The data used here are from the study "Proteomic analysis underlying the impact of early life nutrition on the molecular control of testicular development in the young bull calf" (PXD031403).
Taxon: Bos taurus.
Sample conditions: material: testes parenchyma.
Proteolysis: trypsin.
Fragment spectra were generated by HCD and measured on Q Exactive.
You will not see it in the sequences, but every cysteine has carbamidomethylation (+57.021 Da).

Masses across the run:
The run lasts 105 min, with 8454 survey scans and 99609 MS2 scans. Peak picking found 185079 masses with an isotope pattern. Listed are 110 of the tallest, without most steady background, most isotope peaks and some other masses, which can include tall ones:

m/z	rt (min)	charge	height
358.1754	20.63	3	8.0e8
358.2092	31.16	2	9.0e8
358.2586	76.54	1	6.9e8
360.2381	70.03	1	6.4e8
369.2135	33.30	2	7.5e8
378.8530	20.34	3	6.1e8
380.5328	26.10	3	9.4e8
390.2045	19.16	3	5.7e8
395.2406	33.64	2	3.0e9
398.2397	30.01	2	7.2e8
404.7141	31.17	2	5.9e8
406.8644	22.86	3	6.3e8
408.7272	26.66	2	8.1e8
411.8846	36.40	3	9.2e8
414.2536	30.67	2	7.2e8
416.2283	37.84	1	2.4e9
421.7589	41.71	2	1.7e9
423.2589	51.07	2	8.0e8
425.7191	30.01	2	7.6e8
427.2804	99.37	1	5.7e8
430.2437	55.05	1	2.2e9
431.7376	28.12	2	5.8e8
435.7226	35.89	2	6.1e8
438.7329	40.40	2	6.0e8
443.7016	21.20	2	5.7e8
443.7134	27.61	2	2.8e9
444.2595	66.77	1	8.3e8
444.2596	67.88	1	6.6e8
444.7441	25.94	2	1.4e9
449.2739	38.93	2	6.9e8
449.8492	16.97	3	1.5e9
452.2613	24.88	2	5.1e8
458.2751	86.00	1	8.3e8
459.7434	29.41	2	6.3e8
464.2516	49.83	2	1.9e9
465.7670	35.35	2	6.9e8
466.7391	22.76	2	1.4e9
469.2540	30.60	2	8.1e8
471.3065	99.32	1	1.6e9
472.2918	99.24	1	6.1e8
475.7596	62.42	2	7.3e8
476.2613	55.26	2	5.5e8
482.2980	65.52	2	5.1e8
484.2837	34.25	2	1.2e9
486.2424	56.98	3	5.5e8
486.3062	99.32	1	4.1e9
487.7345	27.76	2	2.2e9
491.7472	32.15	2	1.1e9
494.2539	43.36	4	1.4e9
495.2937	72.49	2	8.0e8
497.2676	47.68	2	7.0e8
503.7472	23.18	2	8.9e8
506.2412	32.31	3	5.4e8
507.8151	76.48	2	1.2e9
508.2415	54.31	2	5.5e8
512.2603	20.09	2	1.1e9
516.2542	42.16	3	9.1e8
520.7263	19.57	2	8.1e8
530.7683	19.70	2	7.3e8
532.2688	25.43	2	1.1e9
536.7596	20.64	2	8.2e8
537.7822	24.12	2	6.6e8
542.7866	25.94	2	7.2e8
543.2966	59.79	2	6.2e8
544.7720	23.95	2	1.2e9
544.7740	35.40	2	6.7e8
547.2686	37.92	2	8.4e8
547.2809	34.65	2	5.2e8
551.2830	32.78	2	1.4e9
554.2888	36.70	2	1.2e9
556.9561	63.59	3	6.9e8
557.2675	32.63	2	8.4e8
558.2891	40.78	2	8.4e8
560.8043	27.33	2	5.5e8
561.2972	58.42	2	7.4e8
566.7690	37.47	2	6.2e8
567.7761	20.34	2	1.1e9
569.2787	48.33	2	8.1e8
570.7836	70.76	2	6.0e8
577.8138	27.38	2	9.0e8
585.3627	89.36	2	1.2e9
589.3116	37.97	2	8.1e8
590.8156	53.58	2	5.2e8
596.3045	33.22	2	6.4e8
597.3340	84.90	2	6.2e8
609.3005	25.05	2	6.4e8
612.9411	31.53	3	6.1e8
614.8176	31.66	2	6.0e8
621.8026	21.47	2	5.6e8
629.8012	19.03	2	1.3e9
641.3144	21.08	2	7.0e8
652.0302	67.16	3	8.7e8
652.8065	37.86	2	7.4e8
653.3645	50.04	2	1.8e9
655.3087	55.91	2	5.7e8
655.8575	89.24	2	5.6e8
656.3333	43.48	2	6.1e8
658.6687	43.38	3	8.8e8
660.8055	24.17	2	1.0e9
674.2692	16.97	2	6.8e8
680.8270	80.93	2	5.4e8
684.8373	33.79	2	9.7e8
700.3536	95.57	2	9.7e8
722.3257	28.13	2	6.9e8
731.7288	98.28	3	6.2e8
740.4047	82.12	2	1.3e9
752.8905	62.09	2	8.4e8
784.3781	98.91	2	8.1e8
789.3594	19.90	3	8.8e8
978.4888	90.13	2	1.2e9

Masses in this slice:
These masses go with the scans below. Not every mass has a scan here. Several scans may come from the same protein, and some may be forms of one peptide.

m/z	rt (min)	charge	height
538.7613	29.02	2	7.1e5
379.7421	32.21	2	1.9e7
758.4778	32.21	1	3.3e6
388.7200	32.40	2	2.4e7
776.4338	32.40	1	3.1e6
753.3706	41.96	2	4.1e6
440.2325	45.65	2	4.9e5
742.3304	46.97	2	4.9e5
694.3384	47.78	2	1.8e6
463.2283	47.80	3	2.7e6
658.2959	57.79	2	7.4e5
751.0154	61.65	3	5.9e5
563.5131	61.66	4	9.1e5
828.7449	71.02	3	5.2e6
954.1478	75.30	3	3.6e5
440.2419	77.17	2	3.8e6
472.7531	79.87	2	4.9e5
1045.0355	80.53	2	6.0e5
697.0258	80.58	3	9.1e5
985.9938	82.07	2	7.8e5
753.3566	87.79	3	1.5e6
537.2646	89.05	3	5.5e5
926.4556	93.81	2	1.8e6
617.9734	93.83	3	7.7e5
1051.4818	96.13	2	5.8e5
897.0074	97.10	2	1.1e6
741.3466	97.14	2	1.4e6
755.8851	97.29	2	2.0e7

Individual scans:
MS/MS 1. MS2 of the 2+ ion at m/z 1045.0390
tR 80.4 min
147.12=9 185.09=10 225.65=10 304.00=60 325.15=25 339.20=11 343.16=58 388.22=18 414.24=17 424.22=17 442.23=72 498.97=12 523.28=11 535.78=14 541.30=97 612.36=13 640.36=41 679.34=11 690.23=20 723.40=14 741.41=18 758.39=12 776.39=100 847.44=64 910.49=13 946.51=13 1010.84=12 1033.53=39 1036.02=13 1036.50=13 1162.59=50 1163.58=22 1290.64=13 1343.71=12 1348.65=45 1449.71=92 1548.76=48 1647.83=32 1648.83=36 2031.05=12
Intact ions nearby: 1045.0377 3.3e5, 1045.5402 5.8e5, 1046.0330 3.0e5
Explained peaks:
- 147.12: y1 +K
- 388.22: y4 +GPS
- 679.34: y6 +YQ
- 776.39: y7 +P
- 847.44: y8 +A
- 946.51: y9 +V
- 1033.53: y10 +S
- 1162.59: y11 +E
- 1348.65: y12 +W
- 1449.71: y13 +T
- 1548.76: y14 +V
- 1647.83: y15 +V
- 185.09: b2 +PS
- 343.16: b4 +SA
- 442.23: b5 +V
- 541.30: b6 +V
- 640.36: b7 +V
- 741.41: b8 +T
- 758.39: y7-18
- 325.15: b4-18
- 424.22: b5-18
- 523.28: b6-18
- 723.40: b8-18
- 414.24: a5
- 1036.02: p-18^2
- 1036.50: p-17^2
- 1648.83: y15 iso1
Suggested sequence: PSSAVVVTWESVAPYQGPSK
Match probability: 99%
Runners-up: none
Source protein: Nidogen-1 (NID1, A6QNS6)

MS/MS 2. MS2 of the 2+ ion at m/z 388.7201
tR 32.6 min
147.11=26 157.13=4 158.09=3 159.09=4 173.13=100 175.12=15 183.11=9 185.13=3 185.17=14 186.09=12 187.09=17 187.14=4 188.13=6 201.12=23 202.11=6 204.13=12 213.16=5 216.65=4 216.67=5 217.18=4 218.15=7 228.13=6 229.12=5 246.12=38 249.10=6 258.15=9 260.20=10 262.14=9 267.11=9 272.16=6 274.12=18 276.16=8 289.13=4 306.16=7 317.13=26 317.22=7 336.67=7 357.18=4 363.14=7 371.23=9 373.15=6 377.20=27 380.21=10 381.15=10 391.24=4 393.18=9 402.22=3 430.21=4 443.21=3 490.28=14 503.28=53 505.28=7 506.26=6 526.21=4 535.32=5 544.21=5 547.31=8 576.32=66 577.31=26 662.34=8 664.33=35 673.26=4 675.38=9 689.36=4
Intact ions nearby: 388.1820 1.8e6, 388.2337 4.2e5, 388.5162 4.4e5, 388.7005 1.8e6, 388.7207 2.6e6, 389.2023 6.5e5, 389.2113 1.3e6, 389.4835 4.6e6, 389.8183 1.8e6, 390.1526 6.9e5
Explained peaks:
- 147.11: y1 +K
- 260.20: y2 +I
- 391.24: y3 +M
- 505.28: y4 +N
- 576.32: y5 +A
- 675.38: y6 +V
- 201.12: b2 +TV
- 272.16: b3 +A
- 183.11: b2-18
- 173.13: a2
- 380.21: p-17^2
- 317.13: int ANM
- 430.21: int ANMI
Suggested sequence: TVANMIK
Match probability: 99%
Runners-up: none
Source protein: S-phase kinase-associated protein 1 (SKP1, Q3ZCF3)
Probable co-eluting peptide: EHNYEIAMR, 3+, precursor 388.18. Ions: y1 175.12, b2 267.11, y2 306.16, y3 377.20, b3 381.15, y4 490.28, b4 544.21, b5 673.26

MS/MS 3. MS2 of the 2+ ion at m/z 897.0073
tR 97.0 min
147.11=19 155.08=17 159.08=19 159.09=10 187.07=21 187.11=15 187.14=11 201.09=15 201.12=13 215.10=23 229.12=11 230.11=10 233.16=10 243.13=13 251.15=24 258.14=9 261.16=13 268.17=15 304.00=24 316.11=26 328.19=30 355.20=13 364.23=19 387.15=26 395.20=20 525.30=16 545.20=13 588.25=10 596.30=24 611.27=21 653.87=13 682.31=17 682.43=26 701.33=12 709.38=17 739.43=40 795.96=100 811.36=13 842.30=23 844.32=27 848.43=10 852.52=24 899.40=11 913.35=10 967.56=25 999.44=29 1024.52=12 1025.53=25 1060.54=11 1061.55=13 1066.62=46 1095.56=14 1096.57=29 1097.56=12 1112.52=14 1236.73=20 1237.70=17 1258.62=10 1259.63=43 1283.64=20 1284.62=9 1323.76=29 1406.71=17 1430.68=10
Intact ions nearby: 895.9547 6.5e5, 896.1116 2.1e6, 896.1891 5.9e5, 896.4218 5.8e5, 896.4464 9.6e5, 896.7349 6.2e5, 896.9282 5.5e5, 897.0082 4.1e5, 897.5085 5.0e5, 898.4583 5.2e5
Explained peaks:
- 147.11: y1 +K
- 682.43: y6
- 739.43: y7 +G
- 852.52: y8 +L
- 967.56: y9 +D
- 1066.62: y10 +V
- 1236.73: y12 +GI
- 1323.76: y13 +S
- 795.96: y16^2 +PGL
- 258.14: y2-18
- 525.30: y10-17^2
- 653.87: y13-17^2
- 596.30: b7-18
- 709.38: b8-18
- 268.17: int PGL
- 328.19: int IVD
- 355.20: int PGLS
Suggested sequence: TTPGLSGIVDLGPPLVEK
Match probability: 99%
Runners-up: none
Source protein: KIAA1217 (KIAA1217, A0A3Q1N716)

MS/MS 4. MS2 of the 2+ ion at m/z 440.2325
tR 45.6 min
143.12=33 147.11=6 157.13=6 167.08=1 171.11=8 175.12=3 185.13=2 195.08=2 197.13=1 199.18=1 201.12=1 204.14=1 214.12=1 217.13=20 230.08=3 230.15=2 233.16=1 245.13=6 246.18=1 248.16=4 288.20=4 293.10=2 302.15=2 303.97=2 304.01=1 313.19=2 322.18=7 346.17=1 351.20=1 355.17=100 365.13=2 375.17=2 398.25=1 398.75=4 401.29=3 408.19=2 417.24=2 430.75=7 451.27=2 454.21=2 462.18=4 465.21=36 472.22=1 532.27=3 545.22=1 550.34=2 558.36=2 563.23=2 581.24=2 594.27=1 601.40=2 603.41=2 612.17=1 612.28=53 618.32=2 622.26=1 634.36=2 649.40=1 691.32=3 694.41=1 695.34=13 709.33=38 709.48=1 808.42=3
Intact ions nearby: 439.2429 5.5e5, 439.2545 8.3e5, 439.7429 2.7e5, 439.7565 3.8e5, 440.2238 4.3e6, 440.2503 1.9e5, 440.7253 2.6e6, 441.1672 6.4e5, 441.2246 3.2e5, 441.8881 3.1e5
Explained peaks:
- 175.12: y1 +R
- 288.20: y2 +I
- 417.24: y3 +E
- 532.27: y4 +D
- 695.34: y5 +Y
- 808.42: y6 +L
- 185.13: b2 +AL
- 157.13: a2
Suggested sequence: ALYDEIR
Match probability: 65%
Runners-up: AIYDIER 25%
Source protein: Deoxyribose-phosphate aldolase (DERA, Q3T0V9), if the peptide is right
Probable co-eluting peptide: GLPFGCTK, 2+, precursor 440.22. Ions: y1 147.11, b2 171.11, y2 248.16, y3 408.19, y4 465.21, y5 612.28, y6 709.33

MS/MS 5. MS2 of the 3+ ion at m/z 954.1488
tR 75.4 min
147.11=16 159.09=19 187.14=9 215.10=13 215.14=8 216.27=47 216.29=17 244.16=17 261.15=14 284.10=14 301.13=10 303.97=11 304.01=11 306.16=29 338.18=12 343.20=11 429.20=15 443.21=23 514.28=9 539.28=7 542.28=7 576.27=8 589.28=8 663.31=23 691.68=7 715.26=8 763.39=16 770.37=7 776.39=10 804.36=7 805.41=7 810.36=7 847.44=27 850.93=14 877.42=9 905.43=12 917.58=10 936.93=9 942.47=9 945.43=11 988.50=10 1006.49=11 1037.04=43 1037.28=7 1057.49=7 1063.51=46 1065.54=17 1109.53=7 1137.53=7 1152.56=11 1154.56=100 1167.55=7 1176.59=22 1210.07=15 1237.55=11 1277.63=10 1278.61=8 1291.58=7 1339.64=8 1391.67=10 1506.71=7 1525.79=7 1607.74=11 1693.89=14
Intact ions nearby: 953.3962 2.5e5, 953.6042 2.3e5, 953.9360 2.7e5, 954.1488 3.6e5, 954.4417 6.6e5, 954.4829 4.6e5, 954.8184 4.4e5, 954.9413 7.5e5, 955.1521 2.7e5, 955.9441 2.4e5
Explained peaks:
- 306.16: y2 +MR
- 805.41: y7
- 942.47: y8 +H
- 1525.79: y15
- 763.39: y15^2
- 1693.89: y17 +PA
- 847.44: y17^2
- 988.50: y20^2 +PGQ
- 1037.04: y21^2 +P
- 1065.54: y22^2 +G
- 1152.56: y24^2 +SS
- 1210.07: y25^2 +D
- 215.14: b2 +TL
- 343.20: b4 +GA
- 1167.55: b13
- 539.28: b6-18
- 770.37: b9-18
- 187.14: a2
- 244.16: a3
Suggested sequence: TLGAVDSSGPPGQPAPASASAVHASLLDMR
Match probability: 90%
Runners-up: none
Source protein: KIAA1217 (KIAA1217, A0A3Q1N716)
Probable co-eluting peptide: WNTDNTLGTEISWENK, 2+, precursor 954.44. Ions: y1 147.11, y2 261.15, b2 301.13, y5 663.31, y6 776.39, y7 905.43, y9 1063.51, y10 1176.59, y11 1277.63, y12 1391.67, y14 1607.74

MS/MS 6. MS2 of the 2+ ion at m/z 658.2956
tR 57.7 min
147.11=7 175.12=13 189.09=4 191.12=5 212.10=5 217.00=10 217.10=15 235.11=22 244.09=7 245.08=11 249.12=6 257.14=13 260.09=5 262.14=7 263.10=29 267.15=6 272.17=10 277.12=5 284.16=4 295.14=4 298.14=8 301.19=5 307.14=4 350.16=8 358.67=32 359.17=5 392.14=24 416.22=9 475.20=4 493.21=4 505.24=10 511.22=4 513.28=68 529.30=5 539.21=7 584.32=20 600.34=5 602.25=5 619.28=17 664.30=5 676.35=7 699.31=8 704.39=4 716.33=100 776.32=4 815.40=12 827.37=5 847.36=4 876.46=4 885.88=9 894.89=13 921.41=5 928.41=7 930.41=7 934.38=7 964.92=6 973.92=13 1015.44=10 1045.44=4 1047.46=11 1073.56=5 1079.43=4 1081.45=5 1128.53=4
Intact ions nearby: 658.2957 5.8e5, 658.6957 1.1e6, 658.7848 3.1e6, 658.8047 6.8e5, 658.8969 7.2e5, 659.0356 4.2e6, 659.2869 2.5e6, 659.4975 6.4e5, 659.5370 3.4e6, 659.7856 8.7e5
Explained peaks: no ion series assigned
Suggested sequence: not identified

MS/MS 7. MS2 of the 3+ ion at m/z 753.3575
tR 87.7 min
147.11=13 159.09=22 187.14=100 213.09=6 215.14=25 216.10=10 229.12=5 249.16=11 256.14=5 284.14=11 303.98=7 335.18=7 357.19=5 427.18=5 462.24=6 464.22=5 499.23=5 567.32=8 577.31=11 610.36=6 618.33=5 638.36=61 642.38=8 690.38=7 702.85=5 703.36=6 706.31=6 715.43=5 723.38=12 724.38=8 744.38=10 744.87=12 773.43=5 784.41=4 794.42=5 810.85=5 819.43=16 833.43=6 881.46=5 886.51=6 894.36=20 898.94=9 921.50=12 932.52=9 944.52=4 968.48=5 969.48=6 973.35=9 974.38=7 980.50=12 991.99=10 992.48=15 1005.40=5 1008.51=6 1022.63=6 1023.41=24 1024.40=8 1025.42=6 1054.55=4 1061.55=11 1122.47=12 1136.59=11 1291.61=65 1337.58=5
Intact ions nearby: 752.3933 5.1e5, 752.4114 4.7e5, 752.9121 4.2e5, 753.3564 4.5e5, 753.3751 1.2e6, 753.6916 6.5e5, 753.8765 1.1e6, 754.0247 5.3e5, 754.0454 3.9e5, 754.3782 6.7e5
Explained peaks:
- 147.11: y1 +K
- 462.24: y3 +WE
- 706.31: y5 +ED
- 894.36: y7 +GM
- 1023.41: y8 +E
- 1122.47: y9 +V
- 1337.58: y11 +SQ
- 810.85: y13^2 +PW
- 357.19: b3 +RAE
- 567.32: b5 +PL
- 638.36: b6 +A
- 921.50: b8 +PW
- 1008.51: b9 +S
- 1136.59: b10 +Q
- 618.33: b11^2 +V
- 1005.40: y8-18
- 702.85: b13-17^2
- 610.36: a6
- 499.23: int PWSQ
- 159.09: imm(W)
Suggested sequence: RAEPLAPWSQVEGMEDWEK
Match probability: 99%
Runners-up: none
Source protein: Zinc-alpha-2-glycoprotein (AZGP1, Q3ZCH5)

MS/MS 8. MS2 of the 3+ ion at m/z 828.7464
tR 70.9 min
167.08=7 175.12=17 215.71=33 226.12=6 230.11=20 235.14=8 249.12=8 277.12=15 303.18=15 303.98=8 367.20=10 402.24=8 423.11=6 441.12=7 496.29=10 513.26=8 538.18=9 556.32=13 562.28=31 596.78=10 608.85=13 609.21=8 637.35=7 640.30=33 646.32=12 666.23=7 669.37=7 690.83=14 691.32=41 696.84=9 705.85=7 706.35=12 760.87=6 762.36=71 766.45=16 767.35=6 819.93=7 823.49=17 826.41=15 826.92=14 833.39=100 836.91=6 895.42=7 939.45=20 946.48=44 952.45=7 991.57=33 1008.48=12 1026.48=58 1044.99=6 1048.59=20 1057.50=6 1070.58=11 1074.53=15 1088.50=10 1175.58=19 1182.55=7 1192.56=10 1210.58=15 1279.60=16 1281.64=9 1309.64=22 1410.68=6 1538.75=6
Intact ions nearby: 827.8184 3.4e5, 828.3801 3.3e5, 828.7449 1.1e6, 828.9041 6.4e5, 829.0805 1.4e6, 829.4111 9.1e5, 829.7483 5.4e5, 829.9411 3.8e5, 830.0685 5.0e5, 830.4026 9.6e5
Explained peaks:
- 175.12: y1 +R
- 303.18: y2 +Q
- 562.28: y4 +CV
- 691.32: y5 +E
- 762.36: y6 +A
- 833.39: y7 +A
- 946.48: y8 +L
- 1074.53: y9 +Q
- 1175.58: y10 +T
- 939.45: b7
- 1026.48: b8 +S
- 1210.58: b10 +PS
- 1309.64: b11 +V
- 1410.68: b12 +T
- 705.85: b12^2
- 1538.75: b13 +Q
- 1057.50: y9-17
- 1008.48: b8-18
- 1192.56: b10-18
- 596.78: b10-18^2
- 646.32: b11-18^2
- 696.84: b12-18^2
- 760.87: b13-18^2
- 235.14: a2
- 1281.64: a11
- 230.11: int TQ
- 513.26: int PSVTQ
- 706.35: b12^2 iso1
Suggested sequence: VYYREDLSPSVTQLAAECVQR
Match probability: 99%
Runners-up: none
Source protein: Nidogen-1 (NID1, A6QNS6)

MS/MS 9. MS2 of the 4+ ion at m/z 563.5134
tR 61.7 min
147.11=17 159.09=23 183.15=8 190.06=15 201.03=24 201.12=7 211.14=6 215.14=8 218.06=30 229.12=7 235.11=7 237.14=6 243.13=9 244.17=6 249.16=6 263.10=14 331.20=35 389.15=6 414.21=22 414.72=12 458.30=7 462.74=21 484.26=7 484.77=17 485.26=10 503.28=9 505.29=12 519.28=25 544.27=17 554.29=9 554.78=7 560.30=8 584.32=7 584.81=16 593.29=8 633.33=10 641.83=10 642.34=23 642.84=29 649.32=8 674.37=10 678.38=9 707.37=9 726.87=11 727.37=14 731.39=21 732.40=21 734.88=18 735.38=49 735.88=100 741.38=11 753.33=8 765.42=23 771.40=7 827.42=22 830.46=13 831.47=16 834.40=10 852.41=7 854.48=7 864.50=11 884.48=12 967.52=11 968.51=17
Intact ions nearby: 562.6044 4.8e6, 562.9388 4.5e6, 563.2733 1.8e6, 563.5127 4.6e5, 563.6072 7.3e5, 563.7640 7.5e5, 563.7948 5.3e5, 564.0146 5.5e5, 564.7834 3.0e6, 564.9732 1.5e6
Explained peaks:
- 147.11: y1 +K
- 331.20: y3 +PS
- 593.29: y5 +FD
- 753.33: y6 +C
- 827.42: b7
- 414.21: b7^2
- 462.74: b8^2 +P
- 519.28: b9^2 +I
- 584.81: b10^2 +M
- 649.32: b11^2 +E
Suggested sequence: YREAHGLPIMESNCFDPSK
Match probability: 99%
Runners-up: none
Source protein: NADH dehydrogenase [ubiquinone] 1 beta subcomplex subunit 11, mitochondrial (NDUFB11, Q8HXG5)
Probable co-eluting peptide: GCWDSIHVVEVQEK, 3+, precursor 562.60. Ions: b2 218.06, y4 503.28, y6 731.39, y7 830.46, y8 967.52

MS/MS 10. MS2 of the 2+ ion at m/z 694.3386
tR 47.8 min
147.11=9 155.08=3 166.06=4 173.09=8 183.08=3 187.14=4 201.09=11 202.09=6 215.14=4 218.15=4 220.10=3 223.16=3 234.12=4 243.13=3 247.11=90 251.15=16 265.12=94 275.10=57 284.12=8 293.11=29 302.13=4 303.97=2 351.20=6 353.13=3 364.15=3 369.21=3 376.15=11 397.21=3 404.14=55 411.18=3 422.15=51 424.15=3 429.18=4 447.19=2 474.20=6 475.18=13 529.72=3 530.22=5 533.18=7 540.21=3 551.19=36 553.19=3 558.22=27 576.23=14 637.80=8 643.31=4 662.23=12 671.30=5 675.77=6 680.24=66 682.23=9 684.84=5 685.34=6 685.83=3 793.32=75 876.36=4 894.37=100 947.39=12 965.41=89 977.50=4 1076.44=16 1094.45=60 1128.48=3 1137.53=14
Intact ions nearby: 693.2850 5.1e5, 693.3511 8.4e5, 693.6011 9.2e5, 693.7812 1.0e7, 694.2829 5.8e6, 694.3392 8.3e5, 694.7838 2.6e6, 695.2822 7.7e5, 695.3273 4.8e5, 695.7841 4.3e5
Explained peaks:
- 147.11: y1 +K
- 977.50: y9
- 1137.53: y10 +C
- 637.80: y11^2 +H
- 251.15: b2 +LH
- 411.18: b3 +C
- 1128.48: b10
- 223.16: a2
- 685.34: p-18^2
- 685.83: p-17^2
Suggested sequence: LHCSMLAEDAIK
Match probability: 90%
Runners-up: none
Source protein: Iron-sulfur cluster assembly enzyme ISCU (ISCU, A0AAA9SIA1)

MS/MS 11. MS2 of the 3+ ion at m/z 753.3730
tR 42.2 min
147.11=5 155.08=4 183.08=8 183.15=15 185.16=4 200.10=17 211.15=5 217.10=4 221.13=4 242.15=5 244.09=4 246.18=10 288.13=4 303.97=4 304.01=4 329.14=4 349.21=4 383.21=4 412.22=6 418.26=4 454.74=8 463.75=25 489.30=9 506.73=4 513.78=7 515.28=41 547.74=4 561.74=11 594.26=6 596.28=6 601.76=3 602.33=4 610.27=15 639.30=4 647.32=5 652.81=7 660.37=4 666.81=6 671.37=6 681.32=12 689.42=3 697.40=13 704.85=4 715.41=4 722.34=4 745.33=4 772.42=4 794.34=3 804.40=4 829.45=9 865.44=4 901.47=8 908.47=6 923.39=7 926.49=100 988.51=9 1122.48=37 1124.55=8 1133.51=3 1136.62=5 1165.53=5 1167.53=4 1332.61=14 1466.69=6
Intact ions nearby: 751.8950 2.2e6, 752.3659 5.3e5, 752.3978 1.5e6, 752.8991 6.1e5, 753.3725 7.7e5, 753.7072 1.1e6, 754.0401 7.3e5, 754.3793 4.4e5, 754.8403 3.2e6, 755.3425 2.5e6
Explained peaks:
- 147.11: y1 +K
- 246.18: y2 +V
- 515.28: y5 +PGD
- 671.37: y7 +GV
- 772.42: y8 +T
- 829.45: y9 +G
- 926.49: y10 +P
- 463.75: y10^2
- 1136.62: y12 +PL
- 865.44: y18^2
- 200.10: b2 +AQ
- 329.14: b3 +E
- 1122.48: b11
- 561.74: b11^2
- 610.27: b12^2 +P
- 1332.61: b13 +L
- 666.81: b13^2
- 908.47: y10-18
- 454.74: y10-18^2
- 183.08: b2-17
- 745.33: b7-18
- 601.76: b12-17^2
- 155.08: int PG
- 183.15: int PL-28
- 211.15: int PL
- 412.22: int PGTGV
- 594.26: int PHSSGQ
Suggested sequence: AQEEAPHSSGQPLPGTGVPGDVK
Match probability: 99%
Runners-up: none
Source protein: KIAA1217 (KIAA1217, A0A3Q1N716)

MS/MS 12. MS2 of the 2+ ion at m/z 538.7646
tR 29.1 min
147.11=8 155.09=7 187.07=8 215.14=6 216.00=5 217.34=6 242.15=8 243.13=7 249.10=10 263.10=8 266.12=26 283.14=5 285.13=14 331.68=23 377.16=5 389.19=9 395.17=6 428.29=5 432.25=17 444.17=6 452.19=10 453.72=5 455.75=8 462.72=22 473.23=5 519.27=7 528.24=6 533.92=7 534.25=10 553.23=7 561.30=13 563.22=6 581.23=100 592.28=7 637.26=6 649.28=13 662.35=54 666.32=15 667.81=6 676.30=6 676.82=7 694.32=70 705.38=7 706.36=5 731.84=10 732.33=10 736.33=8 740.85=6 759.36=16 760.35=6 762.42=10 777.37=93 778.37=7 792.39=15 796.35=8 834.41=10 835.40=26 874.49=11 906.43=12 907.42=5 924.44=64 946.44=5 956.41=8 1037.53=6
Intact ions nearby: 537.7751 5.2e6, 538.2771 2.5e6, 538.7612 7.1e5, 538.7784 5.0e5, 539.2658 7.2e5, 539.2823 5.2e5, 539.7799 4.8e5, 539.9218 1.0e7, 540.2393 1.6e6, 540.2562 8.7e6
Explained peaks: no ion series assigned
Suggested sequence: no confident match

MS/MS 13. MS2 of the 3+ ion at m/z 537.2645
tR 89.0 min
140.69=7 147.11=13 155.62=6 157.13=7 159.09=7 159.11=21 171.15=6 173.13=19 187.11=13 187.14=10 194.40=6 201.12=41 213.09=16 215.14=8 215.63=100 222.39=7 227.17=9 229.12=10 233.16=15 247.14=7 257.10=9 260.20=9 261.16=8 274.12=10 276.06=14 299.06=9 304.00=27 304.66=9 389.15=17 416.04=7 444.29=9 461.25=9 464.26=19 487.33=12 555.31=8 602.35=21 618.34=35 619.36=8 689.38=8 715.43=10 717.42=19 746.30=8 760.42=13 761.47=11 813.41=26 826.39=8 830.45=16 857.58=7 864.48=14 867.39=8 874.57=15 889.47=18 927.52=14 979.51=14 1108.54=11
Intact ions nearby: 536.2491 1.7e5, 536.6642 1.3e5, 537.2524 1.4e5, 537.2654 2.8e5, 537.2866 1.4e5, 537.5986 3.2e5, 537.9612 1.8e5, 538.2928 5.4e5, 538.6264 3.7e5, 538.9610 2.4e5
Explained peaks:
- 147.11: y1 +K
- 618.34: y5
- 717.42: y6 +V
- 864.48: y7 +F
- 979.51: y8 +D
- 1108.54: y9 +E
- 274.12: b2 +LC
- 389.15: b3 +D
- 746.30: b6 +LED
Suggested sequence: LCDLEDFVDDLKK
Match probability: 99%
Runners-up: none
Source protein: KIAA1217 (KIAA1217, A0A3Q1N716)

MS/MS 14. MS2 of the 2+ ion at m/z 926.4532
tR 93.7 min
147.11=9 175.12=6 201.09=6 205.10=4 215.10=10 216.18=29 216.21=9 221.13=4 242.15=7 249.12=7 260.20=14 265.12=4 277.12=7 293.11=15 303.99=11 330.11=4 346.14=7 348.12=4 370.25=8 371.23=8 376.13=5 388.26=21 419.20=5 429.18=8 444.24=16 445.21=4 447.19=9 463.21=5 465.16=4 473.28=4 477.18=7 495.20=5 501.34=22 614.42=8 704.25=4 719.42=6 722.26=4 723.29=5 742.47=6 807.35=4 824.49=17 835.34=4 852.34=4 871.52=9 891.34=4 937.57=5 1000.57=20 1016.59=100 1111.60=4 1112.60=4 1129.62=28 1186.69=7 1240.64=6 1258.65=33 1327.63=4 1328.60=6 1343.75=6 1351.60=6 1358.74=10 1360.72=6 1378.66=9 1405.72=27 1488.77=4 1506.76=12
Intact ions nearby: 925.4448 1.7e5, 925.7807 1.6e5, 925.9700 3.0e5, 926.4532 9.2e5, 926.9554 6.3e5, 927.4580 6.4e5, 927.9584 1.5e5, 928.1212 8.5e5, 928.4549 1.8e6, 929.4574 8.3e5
Explained peaks:
- 147.11: y1 +K
- 260.20: y2 +L
- 388.26: y3 +Q
- 501.34: y4 +L
- 614.42: y5 +L
- 742.47: y6 +Q
- 871.52: y7 +E
- 1000.57: y8 +E
- 1129.62: y9 +E
- 1258.65: y10 +E
- 1405.72: y11 +F
- 1506.76: y12 +T
- 215.10: b2 +VD
- 346.14: b3 +M
- 447.19: b4 +T
- 852.34: b7 +FEE
- 370.25: y3-18
- 371.23: y3-17
- 1111.60: y9-18
- 1112.60: y9-17
- 1240.64: y10-18
- 1488.77: y12-18
- 429.18: b4-18
- 419.20: a4
- 221.13: int TF-28
- 242.15: int QL
- 249.12: int TF
- 277.12: int FE
- 330.11: int DMT-18
- 348.12: int DMT
Suggested sequence: VDMTFEEEEQLLQLK
Match probability: 99%
Runners-up: none
Source protein: peptidylprolyl isomerase (FKBP8, A0A3Q1LK42)
Probable co-eluting peptide: AEYEGDGIPTVFVAVAGR, 2+, precursor 925.97. Ions: y1 175.12, b2 201.09, y5 473.28, y7 719.42, b7 722.26, y10 1016.59, y12 1186.69, y14 1358.74

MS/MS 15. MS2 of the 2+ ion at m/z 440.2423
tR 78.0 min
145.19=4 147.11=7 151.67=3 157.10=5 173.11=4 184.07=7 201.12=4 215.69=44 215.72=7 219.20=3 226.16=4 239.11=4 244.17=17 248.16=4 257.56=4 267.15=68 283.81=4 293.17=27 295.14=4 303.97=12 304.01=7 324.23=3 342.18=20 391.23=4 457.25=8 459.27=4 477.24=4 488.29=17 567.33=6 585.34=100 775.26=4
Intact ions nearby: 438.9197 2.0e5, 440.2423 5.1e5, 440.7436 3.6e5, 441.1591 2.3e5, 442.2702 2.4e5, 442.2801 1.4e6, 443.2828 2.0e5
Explained peaks:
- 147.11: y1 +K
- 244.17: y2 +P
- 391.23: y3 +F
- 488.29: y4 +P
- 585.34: y5 +P
- 293.17: y5^2
- 295.14: b2 +FF
- 226.16: y2-18
- 267.15: a2
- 342.18: int FPP
Suggested sequence: FFPPFPK
Match probability: 99%
Runners-up: none
Source protein: 2,4-dienoyl-CoA reductase [(3E)-enoyl-CoA-producing], mitochondrial (DECR1, A0A3Q1LNW7)

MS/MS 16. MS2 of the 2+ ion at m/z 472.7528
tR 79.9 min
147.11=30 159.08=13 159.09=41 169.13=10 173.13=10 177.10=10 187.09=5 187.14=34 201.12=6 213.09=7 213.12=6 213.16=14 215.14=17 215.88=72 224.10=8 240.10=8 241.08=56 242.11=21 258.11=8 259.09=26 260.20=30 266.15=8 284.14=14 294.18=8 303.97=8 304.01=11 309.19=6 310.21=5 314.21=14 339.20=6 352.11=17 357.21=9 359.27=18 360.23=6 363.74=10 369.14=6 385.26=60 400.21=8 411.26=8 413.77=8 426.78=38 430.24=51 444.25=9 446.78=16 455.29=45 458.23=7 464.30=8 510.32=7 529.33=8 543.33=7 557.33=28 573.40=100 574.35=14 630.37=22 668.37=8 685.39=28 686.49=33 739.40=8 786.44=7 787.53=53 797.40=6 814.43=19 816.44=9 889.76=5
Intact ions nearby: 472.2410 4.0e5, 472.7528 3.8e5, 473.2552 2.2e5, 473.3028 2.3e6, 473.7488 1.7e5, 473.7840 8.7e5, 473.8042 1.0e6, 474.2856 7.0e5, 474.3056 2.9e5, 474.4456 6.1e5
Explained peaks:
- 147.11: y1 +K
- 430.24: y3 +PW
- 543.33: y4 +I
- 630.37: y5 +S
- 816.44: y6 +W
- 444.25: y7^2 +A
- 400.21: y6-17^2
- 159.09: imm(W)
Suggested sequence: GAWSIPWK
Match probability: 90%
Runners-up: none
Source protein: peptidylprolyl isomerase (FKBP8, A0A3Q1LK42)

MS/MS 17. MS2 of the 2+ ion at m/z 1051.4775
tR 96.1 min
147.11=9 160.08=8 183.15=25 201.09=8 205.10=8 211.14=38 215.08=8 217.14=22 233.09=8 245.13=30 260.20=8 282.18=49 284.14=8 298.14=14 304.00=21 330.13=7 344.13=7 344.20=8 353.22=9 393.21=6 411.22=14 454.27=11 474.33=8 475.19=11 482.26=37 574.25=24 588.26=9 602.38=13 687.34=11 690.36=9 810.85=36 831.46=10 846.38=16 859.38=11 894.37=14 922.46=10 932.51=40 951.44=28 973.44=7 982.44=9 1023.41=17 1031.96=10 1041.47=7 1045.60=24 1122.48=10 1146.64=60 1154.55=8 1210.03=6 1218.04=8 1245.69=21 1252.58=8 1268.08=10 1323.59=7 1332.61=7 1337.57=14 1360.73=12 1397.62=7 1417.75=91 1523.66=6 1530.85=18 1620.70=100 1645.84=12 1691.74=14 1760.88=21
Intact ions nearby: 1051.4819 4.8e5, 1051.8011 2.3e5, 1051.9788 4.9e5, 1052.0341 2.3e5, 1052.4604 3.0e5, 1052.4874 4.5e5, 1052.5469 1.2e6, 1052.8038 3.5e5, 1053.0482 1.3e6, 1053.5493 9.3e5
Against scan 7, this peptide measures about 156.11 Da lighter. Recurring here: that scan's y1, y7, y8, y9, y11 and y13^2. Shifted by that mass: scan 7's b5 to 411.22 (b4 here), b6 to 482.26 (b5 here).
Explained peaks:
- 147.11: y1 +K
- 894.37: y7
- 1023.41: y8 +E
- 1122.48: y9 +V
- 1337.57: y11 +SQ
- 1523.66: y12 +W
- 1620.70: y13 +P
- 810.85: y13^2
- 1691.74: y14 +A
- 846.38: y14^2
- 951.44: y16^2 +PL
- 201.09: b2 +AE
- 298.14: b3 +P
- 411.22: b4 +L
- 482.26: b5 +A
- 393.21: b4-18
- 454.27: a5
- 282.18: int PLA
Suggested sequence: AEPLAPWSQVEGMEDWEK
Match probability: 99%
Runners-up: none
Source protein: Zinc-alpha-2-glycoprotein (AZGP1, Q3ZCH5)

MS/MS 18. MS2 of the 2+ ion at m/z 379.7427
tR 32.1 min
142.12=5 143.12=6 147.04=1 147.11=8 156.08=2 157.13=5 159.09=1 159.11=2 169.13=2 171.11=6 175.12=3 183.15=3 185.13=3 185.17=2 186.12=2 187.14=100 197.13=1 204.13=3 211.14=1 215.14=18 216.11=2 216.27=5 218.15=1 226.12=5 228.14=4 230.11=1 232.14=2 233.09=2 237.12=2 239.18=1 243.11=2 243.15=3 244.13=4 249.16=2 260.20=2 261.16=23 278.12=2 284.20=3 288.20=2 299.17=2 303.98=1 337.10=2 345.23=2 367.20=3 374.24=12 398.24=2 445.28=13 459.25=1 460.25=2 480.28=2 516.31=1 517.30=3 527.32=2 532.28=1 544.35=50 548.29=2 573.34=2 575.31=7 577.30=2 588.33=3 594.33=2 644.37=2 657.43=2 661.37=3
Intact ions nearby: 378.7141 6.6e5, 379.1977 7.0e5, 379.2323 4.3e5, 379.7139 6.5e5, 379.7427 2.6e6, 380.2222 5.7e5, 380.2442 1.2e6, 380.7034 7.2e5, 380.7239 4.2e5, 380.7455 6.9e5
Explained peaks:
- 147.11: y1 +K
- 261.16: y2 +N
- 374.24: y3 +I
- 445.28: y4 +A
- 544.35: y5 +V
- 657.43: y6 +I
- 215.14: b2 +TI
- 243.15: y2-18
- 244.13: y2-17
- 527.32: y5-17
- 197.13: b2-18
- 187.14: a2
- 143.12: int VA-28
- 157.13: int AI-28
- 171.11: int VA
- 185.13: int AI
- 228.14: int IN
- 284.20: int IVA
- 299.17: int AIN
- 398.24: int VAIN
Suggested sequence: TIVAINK
Match probability: 99%
Runners-up: none
Source protein: Electron transfer flavoprotein subunit alpha, mitochondrial (ETFA, Q2KJE4)

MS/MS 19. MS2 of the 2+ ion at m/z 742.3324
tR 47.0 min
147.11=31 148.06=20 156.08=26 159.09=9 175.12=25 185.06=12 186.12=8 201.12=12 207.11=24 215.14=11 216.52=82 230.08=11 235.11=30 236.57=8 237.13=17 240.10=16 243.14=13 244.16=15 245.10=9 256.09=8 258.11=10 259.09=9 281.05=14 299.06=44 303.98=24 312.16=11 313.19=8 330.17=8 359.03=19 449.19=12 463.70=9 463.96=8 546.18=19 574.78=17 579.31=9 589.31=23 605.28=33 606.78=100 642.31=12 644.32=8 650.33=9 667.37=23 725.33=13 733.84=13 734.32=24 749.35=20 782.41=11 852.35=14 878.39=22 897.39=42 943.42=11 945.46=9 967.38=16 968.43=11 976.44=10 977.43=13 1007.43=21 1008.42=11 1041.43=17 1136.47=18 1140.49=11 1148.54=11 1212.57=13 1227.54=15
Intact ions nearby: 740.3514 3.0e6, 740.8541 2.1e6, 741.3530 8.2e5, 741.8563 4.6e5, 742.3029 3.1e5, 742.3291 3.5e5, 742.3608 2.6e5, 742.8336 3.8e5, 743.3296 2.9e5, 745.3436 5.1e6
Explained peaks:
- 175.12: y1 +R
- 589.31: y5
- 749.35: y6 +C
- 878.39: y7 +E
- 1007.43: y8 +E
- 1136.47: y9 +E
- 235.11: b2 +AY
- 207.11: a2
Suggested sequence: AYLEEECPGM(+15.99)LR
Match probability: 99%
Runners-up: none
Source protein: Zinc-alpha-2-glycoprotein (AZGP1, Q3ZCH5)

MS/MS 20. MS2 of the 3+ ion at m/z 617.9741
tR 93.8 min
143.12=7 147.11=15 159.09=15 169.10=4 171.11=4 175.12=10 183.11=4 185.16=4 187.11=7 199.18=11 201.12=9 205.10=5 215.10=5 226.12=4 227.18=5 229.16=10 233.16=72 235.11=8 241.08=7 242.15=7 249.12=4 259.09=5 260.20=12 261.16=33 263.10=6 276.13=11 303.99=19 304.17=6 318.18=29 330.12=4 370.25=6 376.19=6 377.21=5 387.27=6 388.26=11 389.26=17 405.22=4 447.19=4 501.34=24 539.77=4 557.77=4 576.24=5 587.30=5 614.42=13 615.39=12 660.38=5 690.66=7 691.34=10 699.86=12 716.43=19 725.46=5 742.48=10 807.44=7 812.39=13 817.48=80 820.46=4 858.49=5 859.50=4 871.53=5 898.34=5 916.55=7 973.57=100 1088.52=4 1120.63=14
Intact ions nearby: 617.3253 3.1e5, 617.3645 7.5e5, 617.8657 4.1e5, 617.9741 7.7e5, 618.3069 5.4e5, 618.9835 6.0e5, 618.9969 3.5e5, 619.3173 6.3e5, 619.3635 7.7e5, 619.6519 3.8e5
Same neutral mass as scan 14, in a different charge state and at about the same time. Shared peaks include that scan's b4, y1, y2, y3, y4, y5, y6 and y7.
Explained peaks:
- 147.11: y1 +K
- 260.20: y2 +L
- 388.26: y3 +Q
- 501.34: y4 +L
- 614.42: y5 +L
- 742.48: y6 +Q
- 871.53: y7 +E
- 215.10: b2 +VD
- 447.19: b4 +MT
- 370.25: y3-18
- 725.46: y6-17
- 187.11: a2
Suggested sequence: VDMTFEEEEQLLQLK
Match probability: 90%
Runners-up: none
Source protein: peptidylprolyl isomerase (FKBP8, A0A3Q1LK42)
Probable co-eluting peptide: IFGVTTLDIVR, 2+, precursor 617.36. Ions: y1 175.12, b2 261.16, b3 318.18, y3 387.27, y6 716.43, y7 817.48, y8 916.55, y9 973.57, y10 1120.63

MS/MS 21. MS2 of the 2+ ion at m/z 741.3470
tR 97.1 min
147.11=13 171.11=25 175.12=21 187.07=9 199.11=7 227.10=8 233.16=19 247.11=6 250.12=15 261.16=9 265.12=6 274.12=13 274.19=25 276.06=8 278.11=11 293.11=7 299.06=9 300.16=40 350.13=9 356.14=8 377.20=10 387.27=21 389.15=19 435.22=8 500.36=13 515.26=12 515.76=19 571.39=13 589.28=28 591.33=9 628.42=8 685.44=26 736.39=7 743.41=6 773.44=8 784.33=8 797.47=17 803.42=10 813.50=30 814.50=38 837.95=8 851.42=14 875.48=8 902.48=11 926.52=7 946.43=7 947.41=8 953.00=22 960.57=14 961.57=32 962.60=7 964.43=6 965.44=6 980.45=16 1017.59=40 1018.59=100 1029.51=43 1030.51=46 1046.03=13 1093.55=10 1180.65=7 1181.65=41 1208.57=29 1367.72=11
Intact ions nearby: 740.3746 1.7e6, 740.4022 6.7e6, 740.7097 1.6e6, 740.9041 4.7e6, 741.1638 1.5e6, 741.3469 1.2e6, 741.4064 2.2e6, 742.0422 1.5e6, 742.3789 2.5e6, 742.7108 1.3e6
Relative to scan 13, the neutral mass is about 128.09 Da lighter. The peaks in common include scan 13's b2, b3 and y1. Moved by the same mass: that scan's y7 to 736.39 (y6 here), y8 to 851.42 (y7 here), y9 to 980.45 (y8 here).
Explained peaks:
- 147.11: y1 +K
- 736.39: y6
- 851.42: y7 +D
- 980.45: y8 +E
- 1093.55: y9 +L
- 1208.57: y10 +D
- 274.12: b2 +LC
- 389.15: b3 +D
Suggested sequence: LCDLEDFVDDLK
Match probability: 90%
Runners-up: none
Source protein: KIAA1217 (KIAA1217, A0A3Q1N716)
Probable co-eluting peptide: LGEYGFQNALIVR, 2+, precursor 740.40. Ions: b2 171.11, y1 175.12, y2 274.19, b3 300.16, y3 387.27, y4 500.36, y5 571.39, y6 685.44, y7 813.50, y8 960.57, y9 1017.59, y10 1180.65

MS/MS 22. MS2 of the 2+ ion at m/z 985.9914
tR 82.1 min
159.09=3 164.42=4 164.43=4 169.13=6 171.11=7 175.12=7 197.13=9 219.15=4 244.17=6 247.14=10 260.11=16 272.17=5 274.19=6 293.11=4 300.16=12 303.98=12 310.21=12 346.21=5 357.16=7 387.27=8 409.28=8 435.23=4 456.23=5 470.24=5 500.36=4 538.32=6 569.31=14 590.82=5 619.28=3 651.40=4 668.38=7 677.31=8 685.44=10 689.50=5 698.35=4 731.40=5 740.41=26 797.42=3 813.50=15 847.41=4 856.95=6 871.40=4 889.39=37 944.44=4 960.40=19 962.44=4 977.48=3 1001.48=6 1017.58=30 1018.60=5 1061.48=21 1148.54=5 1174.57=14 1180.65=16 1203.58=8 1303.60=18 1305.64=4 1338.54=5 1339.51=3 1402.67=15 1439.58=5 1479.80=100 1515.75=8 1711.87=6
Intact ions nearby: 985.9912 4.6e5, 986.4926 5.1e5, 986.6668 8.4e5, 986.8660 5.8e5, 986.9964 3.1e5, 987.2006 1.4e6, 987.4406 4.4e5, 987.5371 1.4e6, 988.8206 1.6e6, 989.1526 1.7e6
Explained peaks:
- 677.31: y6
- 889.39: y8 +PD
- 1061.48: y10 +TA
- 1174.57: y11 +L
- 1303.60: y12 +E
- 1402.67: y13 +V
- 1515.75: y14 +L
- 1711.87: y16 +PV
- 260.11: b2 +VC
- 357.16: b3 +P
- 456.23: b4 +V
- 569.31: b5 +L
- 668.38: b6 +V
- 797.42: b7 +E
- 977.48: p-17^2
- 310.21: int PVL
- 409.28: int PVLV
- 470.24: int CPVL
- 538.32: int PVLVE
Suggested sequence: VCPVLVELTAPDSNDDVK
Match probability: 99%
Runners-up: none
Source protein: Protein phosphatase 4 regulatory subunit 1 (PPP4R1, A0AAA9T691)

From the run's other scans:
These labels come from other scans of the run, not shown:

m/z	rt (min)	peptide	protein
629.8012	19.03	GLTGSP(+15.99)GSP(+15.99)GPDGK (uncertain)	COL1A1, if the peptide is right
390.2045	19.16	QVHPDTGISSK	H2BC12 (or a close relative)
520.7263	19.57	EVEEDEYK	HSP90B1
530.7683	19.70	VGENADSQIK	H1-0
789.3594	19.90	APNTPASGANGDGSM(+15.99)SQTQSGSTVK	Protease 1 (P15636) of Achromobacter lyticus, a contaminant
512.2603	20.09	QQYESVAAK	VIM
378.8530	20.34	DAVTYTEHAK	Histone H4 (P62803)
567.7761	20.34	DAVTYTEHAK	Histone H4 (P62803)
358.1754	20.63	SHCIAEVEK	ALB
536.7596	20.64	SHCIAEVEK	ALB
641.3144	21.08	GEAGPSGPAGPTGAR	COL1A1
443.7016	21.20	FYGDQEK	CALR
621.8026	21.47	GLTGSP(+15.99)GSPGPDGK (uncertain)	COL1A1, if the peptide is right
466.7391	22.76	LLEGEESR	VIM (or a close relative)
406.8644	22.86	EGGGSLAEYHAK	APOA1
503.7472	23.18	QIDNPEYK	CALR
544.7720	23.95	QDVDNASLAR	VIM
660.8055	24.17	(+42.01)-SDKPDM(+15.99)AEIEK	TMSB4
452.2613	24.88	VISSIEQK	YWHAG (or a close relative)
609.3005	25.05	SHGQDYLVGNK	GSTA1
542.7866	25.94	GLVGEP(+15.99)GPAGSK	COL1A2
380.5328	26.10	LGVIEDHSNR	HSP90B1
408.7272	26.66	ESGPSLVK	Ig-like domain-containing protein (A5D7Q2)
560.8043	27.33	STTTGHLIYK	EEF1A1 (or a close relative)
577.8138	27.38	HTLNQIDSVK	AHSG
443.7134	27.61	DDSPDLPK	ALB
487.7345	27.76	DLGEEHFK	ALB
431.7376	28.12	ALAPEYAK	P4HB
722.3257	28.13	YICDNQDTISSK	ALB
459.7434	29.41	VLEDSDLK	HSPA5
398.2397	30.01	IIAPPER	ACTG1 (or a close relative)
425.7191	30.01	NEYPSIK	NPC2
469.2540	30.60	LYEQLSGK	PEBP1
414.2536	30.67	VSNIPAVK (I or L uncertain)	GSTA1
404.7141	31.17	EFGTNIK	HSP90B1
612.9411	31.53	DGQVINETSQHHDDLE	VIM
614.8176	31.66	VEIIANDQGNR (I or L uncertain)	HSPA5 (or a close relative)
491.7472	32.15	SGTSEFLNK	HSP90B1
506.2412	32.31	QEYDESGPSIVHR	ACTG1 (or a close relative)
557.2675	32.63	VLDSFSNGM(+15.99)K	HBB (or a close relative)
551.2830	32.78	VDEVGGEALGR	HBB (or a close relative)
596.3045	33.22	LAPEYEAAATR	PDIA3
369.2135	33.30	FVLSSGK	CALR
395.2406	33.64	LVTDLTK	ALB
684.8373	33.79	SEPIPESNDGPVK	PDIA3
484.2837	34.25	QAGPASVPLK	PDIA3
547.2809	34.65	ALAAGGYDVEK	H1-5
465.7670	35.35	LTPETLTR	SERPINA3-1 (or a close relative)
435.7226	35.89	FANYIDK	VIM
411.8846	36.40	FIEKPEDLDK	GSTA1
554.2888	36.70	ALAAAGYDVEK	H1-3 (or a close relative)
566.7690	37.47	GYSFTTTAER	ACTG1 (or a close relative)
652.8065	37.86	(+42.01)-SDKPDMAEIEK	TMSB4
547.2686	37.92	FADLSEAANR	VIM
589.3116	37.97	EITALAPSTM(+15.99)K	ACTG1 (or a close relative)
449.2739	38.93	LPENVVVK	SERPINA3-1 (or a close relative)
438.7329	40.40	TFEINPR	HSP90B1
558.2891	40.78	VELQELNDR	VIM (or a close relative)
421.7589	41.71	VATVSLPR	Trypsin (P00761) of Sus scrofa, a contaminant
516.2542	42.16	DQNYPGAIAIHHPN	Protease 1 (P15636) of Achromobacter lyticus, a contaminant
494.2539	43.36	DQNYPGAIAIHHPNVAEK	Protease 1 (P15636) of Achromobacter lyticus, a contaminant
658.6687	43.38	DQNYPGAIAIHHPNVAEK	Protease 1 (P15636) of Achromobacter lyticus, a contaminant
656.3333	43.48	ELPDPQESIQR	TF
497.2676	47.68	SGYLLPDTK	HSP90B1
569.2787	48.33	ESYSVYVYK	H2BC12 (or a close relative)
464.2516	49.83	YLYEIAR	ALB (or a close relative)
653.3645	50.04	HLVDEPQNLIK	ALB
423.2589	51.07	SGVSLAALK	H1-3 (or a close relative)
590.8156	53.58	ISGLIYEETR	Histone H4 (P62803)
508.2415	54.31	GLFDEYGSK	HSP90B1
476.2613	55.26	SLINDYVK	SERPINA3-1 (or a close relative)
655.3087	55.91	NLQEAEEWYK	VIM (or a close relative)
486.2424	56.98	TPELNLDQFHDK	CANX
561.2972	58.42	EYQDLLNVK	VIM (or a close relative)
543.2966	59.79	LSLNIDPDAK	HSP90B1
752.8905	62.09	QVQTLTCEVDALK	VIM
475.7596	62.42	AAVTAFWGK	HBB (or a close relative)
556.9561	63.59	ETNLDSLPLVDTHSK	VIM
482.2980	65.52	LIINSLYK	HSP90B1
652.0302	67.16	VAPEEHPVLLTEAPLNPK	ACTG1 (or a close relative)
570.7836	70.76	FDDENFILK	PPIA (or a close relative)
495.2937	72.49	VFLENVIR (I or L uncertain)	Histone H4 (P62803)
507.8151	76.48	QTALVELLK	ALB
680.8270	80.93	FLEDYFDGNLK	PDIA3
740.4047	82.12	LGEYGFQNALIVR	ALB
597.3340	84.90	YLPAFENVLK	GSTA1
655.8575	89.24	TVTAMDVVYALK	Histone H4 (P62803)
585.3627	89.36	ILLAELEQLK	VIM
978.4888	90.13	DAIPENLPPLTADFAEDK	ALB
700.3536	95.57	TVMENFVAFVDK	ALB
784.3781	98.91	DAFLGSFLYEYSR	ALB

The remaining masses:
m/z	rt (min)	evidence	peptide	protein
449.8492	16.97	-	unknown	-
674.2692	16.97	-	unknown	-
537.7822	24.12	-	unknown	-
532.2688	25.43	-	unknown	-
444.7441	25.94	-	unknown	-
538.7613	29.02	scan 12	unknown	-
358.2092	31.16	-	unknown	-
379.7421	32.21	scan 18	TIVAINK	ETFA
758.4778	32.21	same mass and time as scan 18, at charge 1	TIVAINK	ETFA
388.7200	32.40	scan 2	TVANMIK	SKP1
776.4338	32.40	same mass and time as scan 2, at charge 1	TVANMIK	SKP1
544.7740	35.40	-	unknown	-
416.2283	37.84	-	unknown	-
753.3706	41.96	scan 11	AQEEAPHSSGQPLPGTGVPGDVK	KIAA1217 (A0A3Q1N716)
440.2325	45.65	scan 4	ALYDEIR (uncertain)	DERA, if the peptide is right
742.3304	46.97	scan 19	AYLEEECPGM(+15.99)LR	AZGP1
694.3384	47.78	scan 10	LHCSMLAEDAIK	ISCU
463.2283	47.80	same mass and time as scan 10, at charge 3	LHCSMLAEDAIK	ISCU
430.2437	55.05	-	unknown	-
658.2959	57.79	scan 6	unknown	-
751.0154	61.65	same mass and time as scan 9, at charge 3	YREAHGLPIMESNCFDPSK	NDUFB11
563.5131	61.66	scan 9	YREAHGLPIMESNCFDPSK	NDUFB11
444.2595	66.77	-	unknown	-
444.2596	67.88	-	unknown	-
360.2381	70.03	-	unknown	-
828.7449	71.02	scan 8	VYYREDLSPSVTQLAAECVQR	NID1
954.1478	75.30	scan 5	TLGAVDSSGPPGQPAPASASAVHASLLDMR	KIAA1217 (A0A3Q1N716)
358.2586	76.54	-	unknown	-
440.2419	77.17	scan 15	FFPPFPK	DECR1
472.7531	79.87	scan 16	GAWSIPWK	FKBP8
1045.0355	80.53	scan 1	PSSAVVVTWESVAPYQGPSK	NID1
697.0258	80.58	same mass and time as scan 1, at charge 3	PSSAVVVTWESVAPYQGPSK	NID1
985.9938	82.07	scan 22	VCPVLVELTAPDSNDDVK	PPP4R1
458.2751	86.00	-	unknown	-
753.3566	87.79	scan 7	RAEPLAPWSQVEGMEDWEK	AZGP1
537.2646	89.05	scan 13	LCDLEDFVDDLKK	KIAA1217 (A0A3Q1N716)
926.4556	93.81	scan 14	VDMTFEEEEQLLQLK	FKBP8
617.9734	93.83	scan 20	VDMTFEEEEQLLQLK	FKBP8
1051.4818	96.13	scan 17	AEPLAPWSQVEGMEDWEK	AZGP1
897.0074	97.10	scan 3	TTPGLSGIVDLGPPLVEK	KIAA1217 (A0A3Q1N716)
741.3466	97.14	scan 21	LCDLEDFVDDLK	KIAA1217 (A0A3Q1N716)
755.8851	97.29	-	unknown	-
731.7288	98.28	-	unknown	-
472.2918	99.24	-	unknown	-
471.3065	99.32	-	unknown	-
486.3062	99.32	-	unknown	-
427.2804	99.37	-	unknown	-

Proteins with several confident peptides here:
- Scans 1 and 8: 2 peptides of Nidogen-1 (NID1, A6QNS6). These scans cover residues 120-140 and 149-168 of its 1241 residues.
- Scans 3, 5, 11, 13 and 21: 5 peptides of KIAA1217 (KIAA1217, A0A3Q1N716). These scans cover residues 526-543, 621-650, 725-737 and 851-873 of its 1937 residues.
- Scans 7, 17 and 19: 3 peptides of Zinc-alpha-2-glycoprotein (AZGP1, Q3ZCH5). These scans cover residues 64-82 and 177-188 of its 299 residues.
- Scans 14, 16 and 20: 2 peptides of peptidylprolyl isomerase (FKBP8, A0A3Q1LK42). These scans cover residues 290-304 and 415-422 of its 445 residues.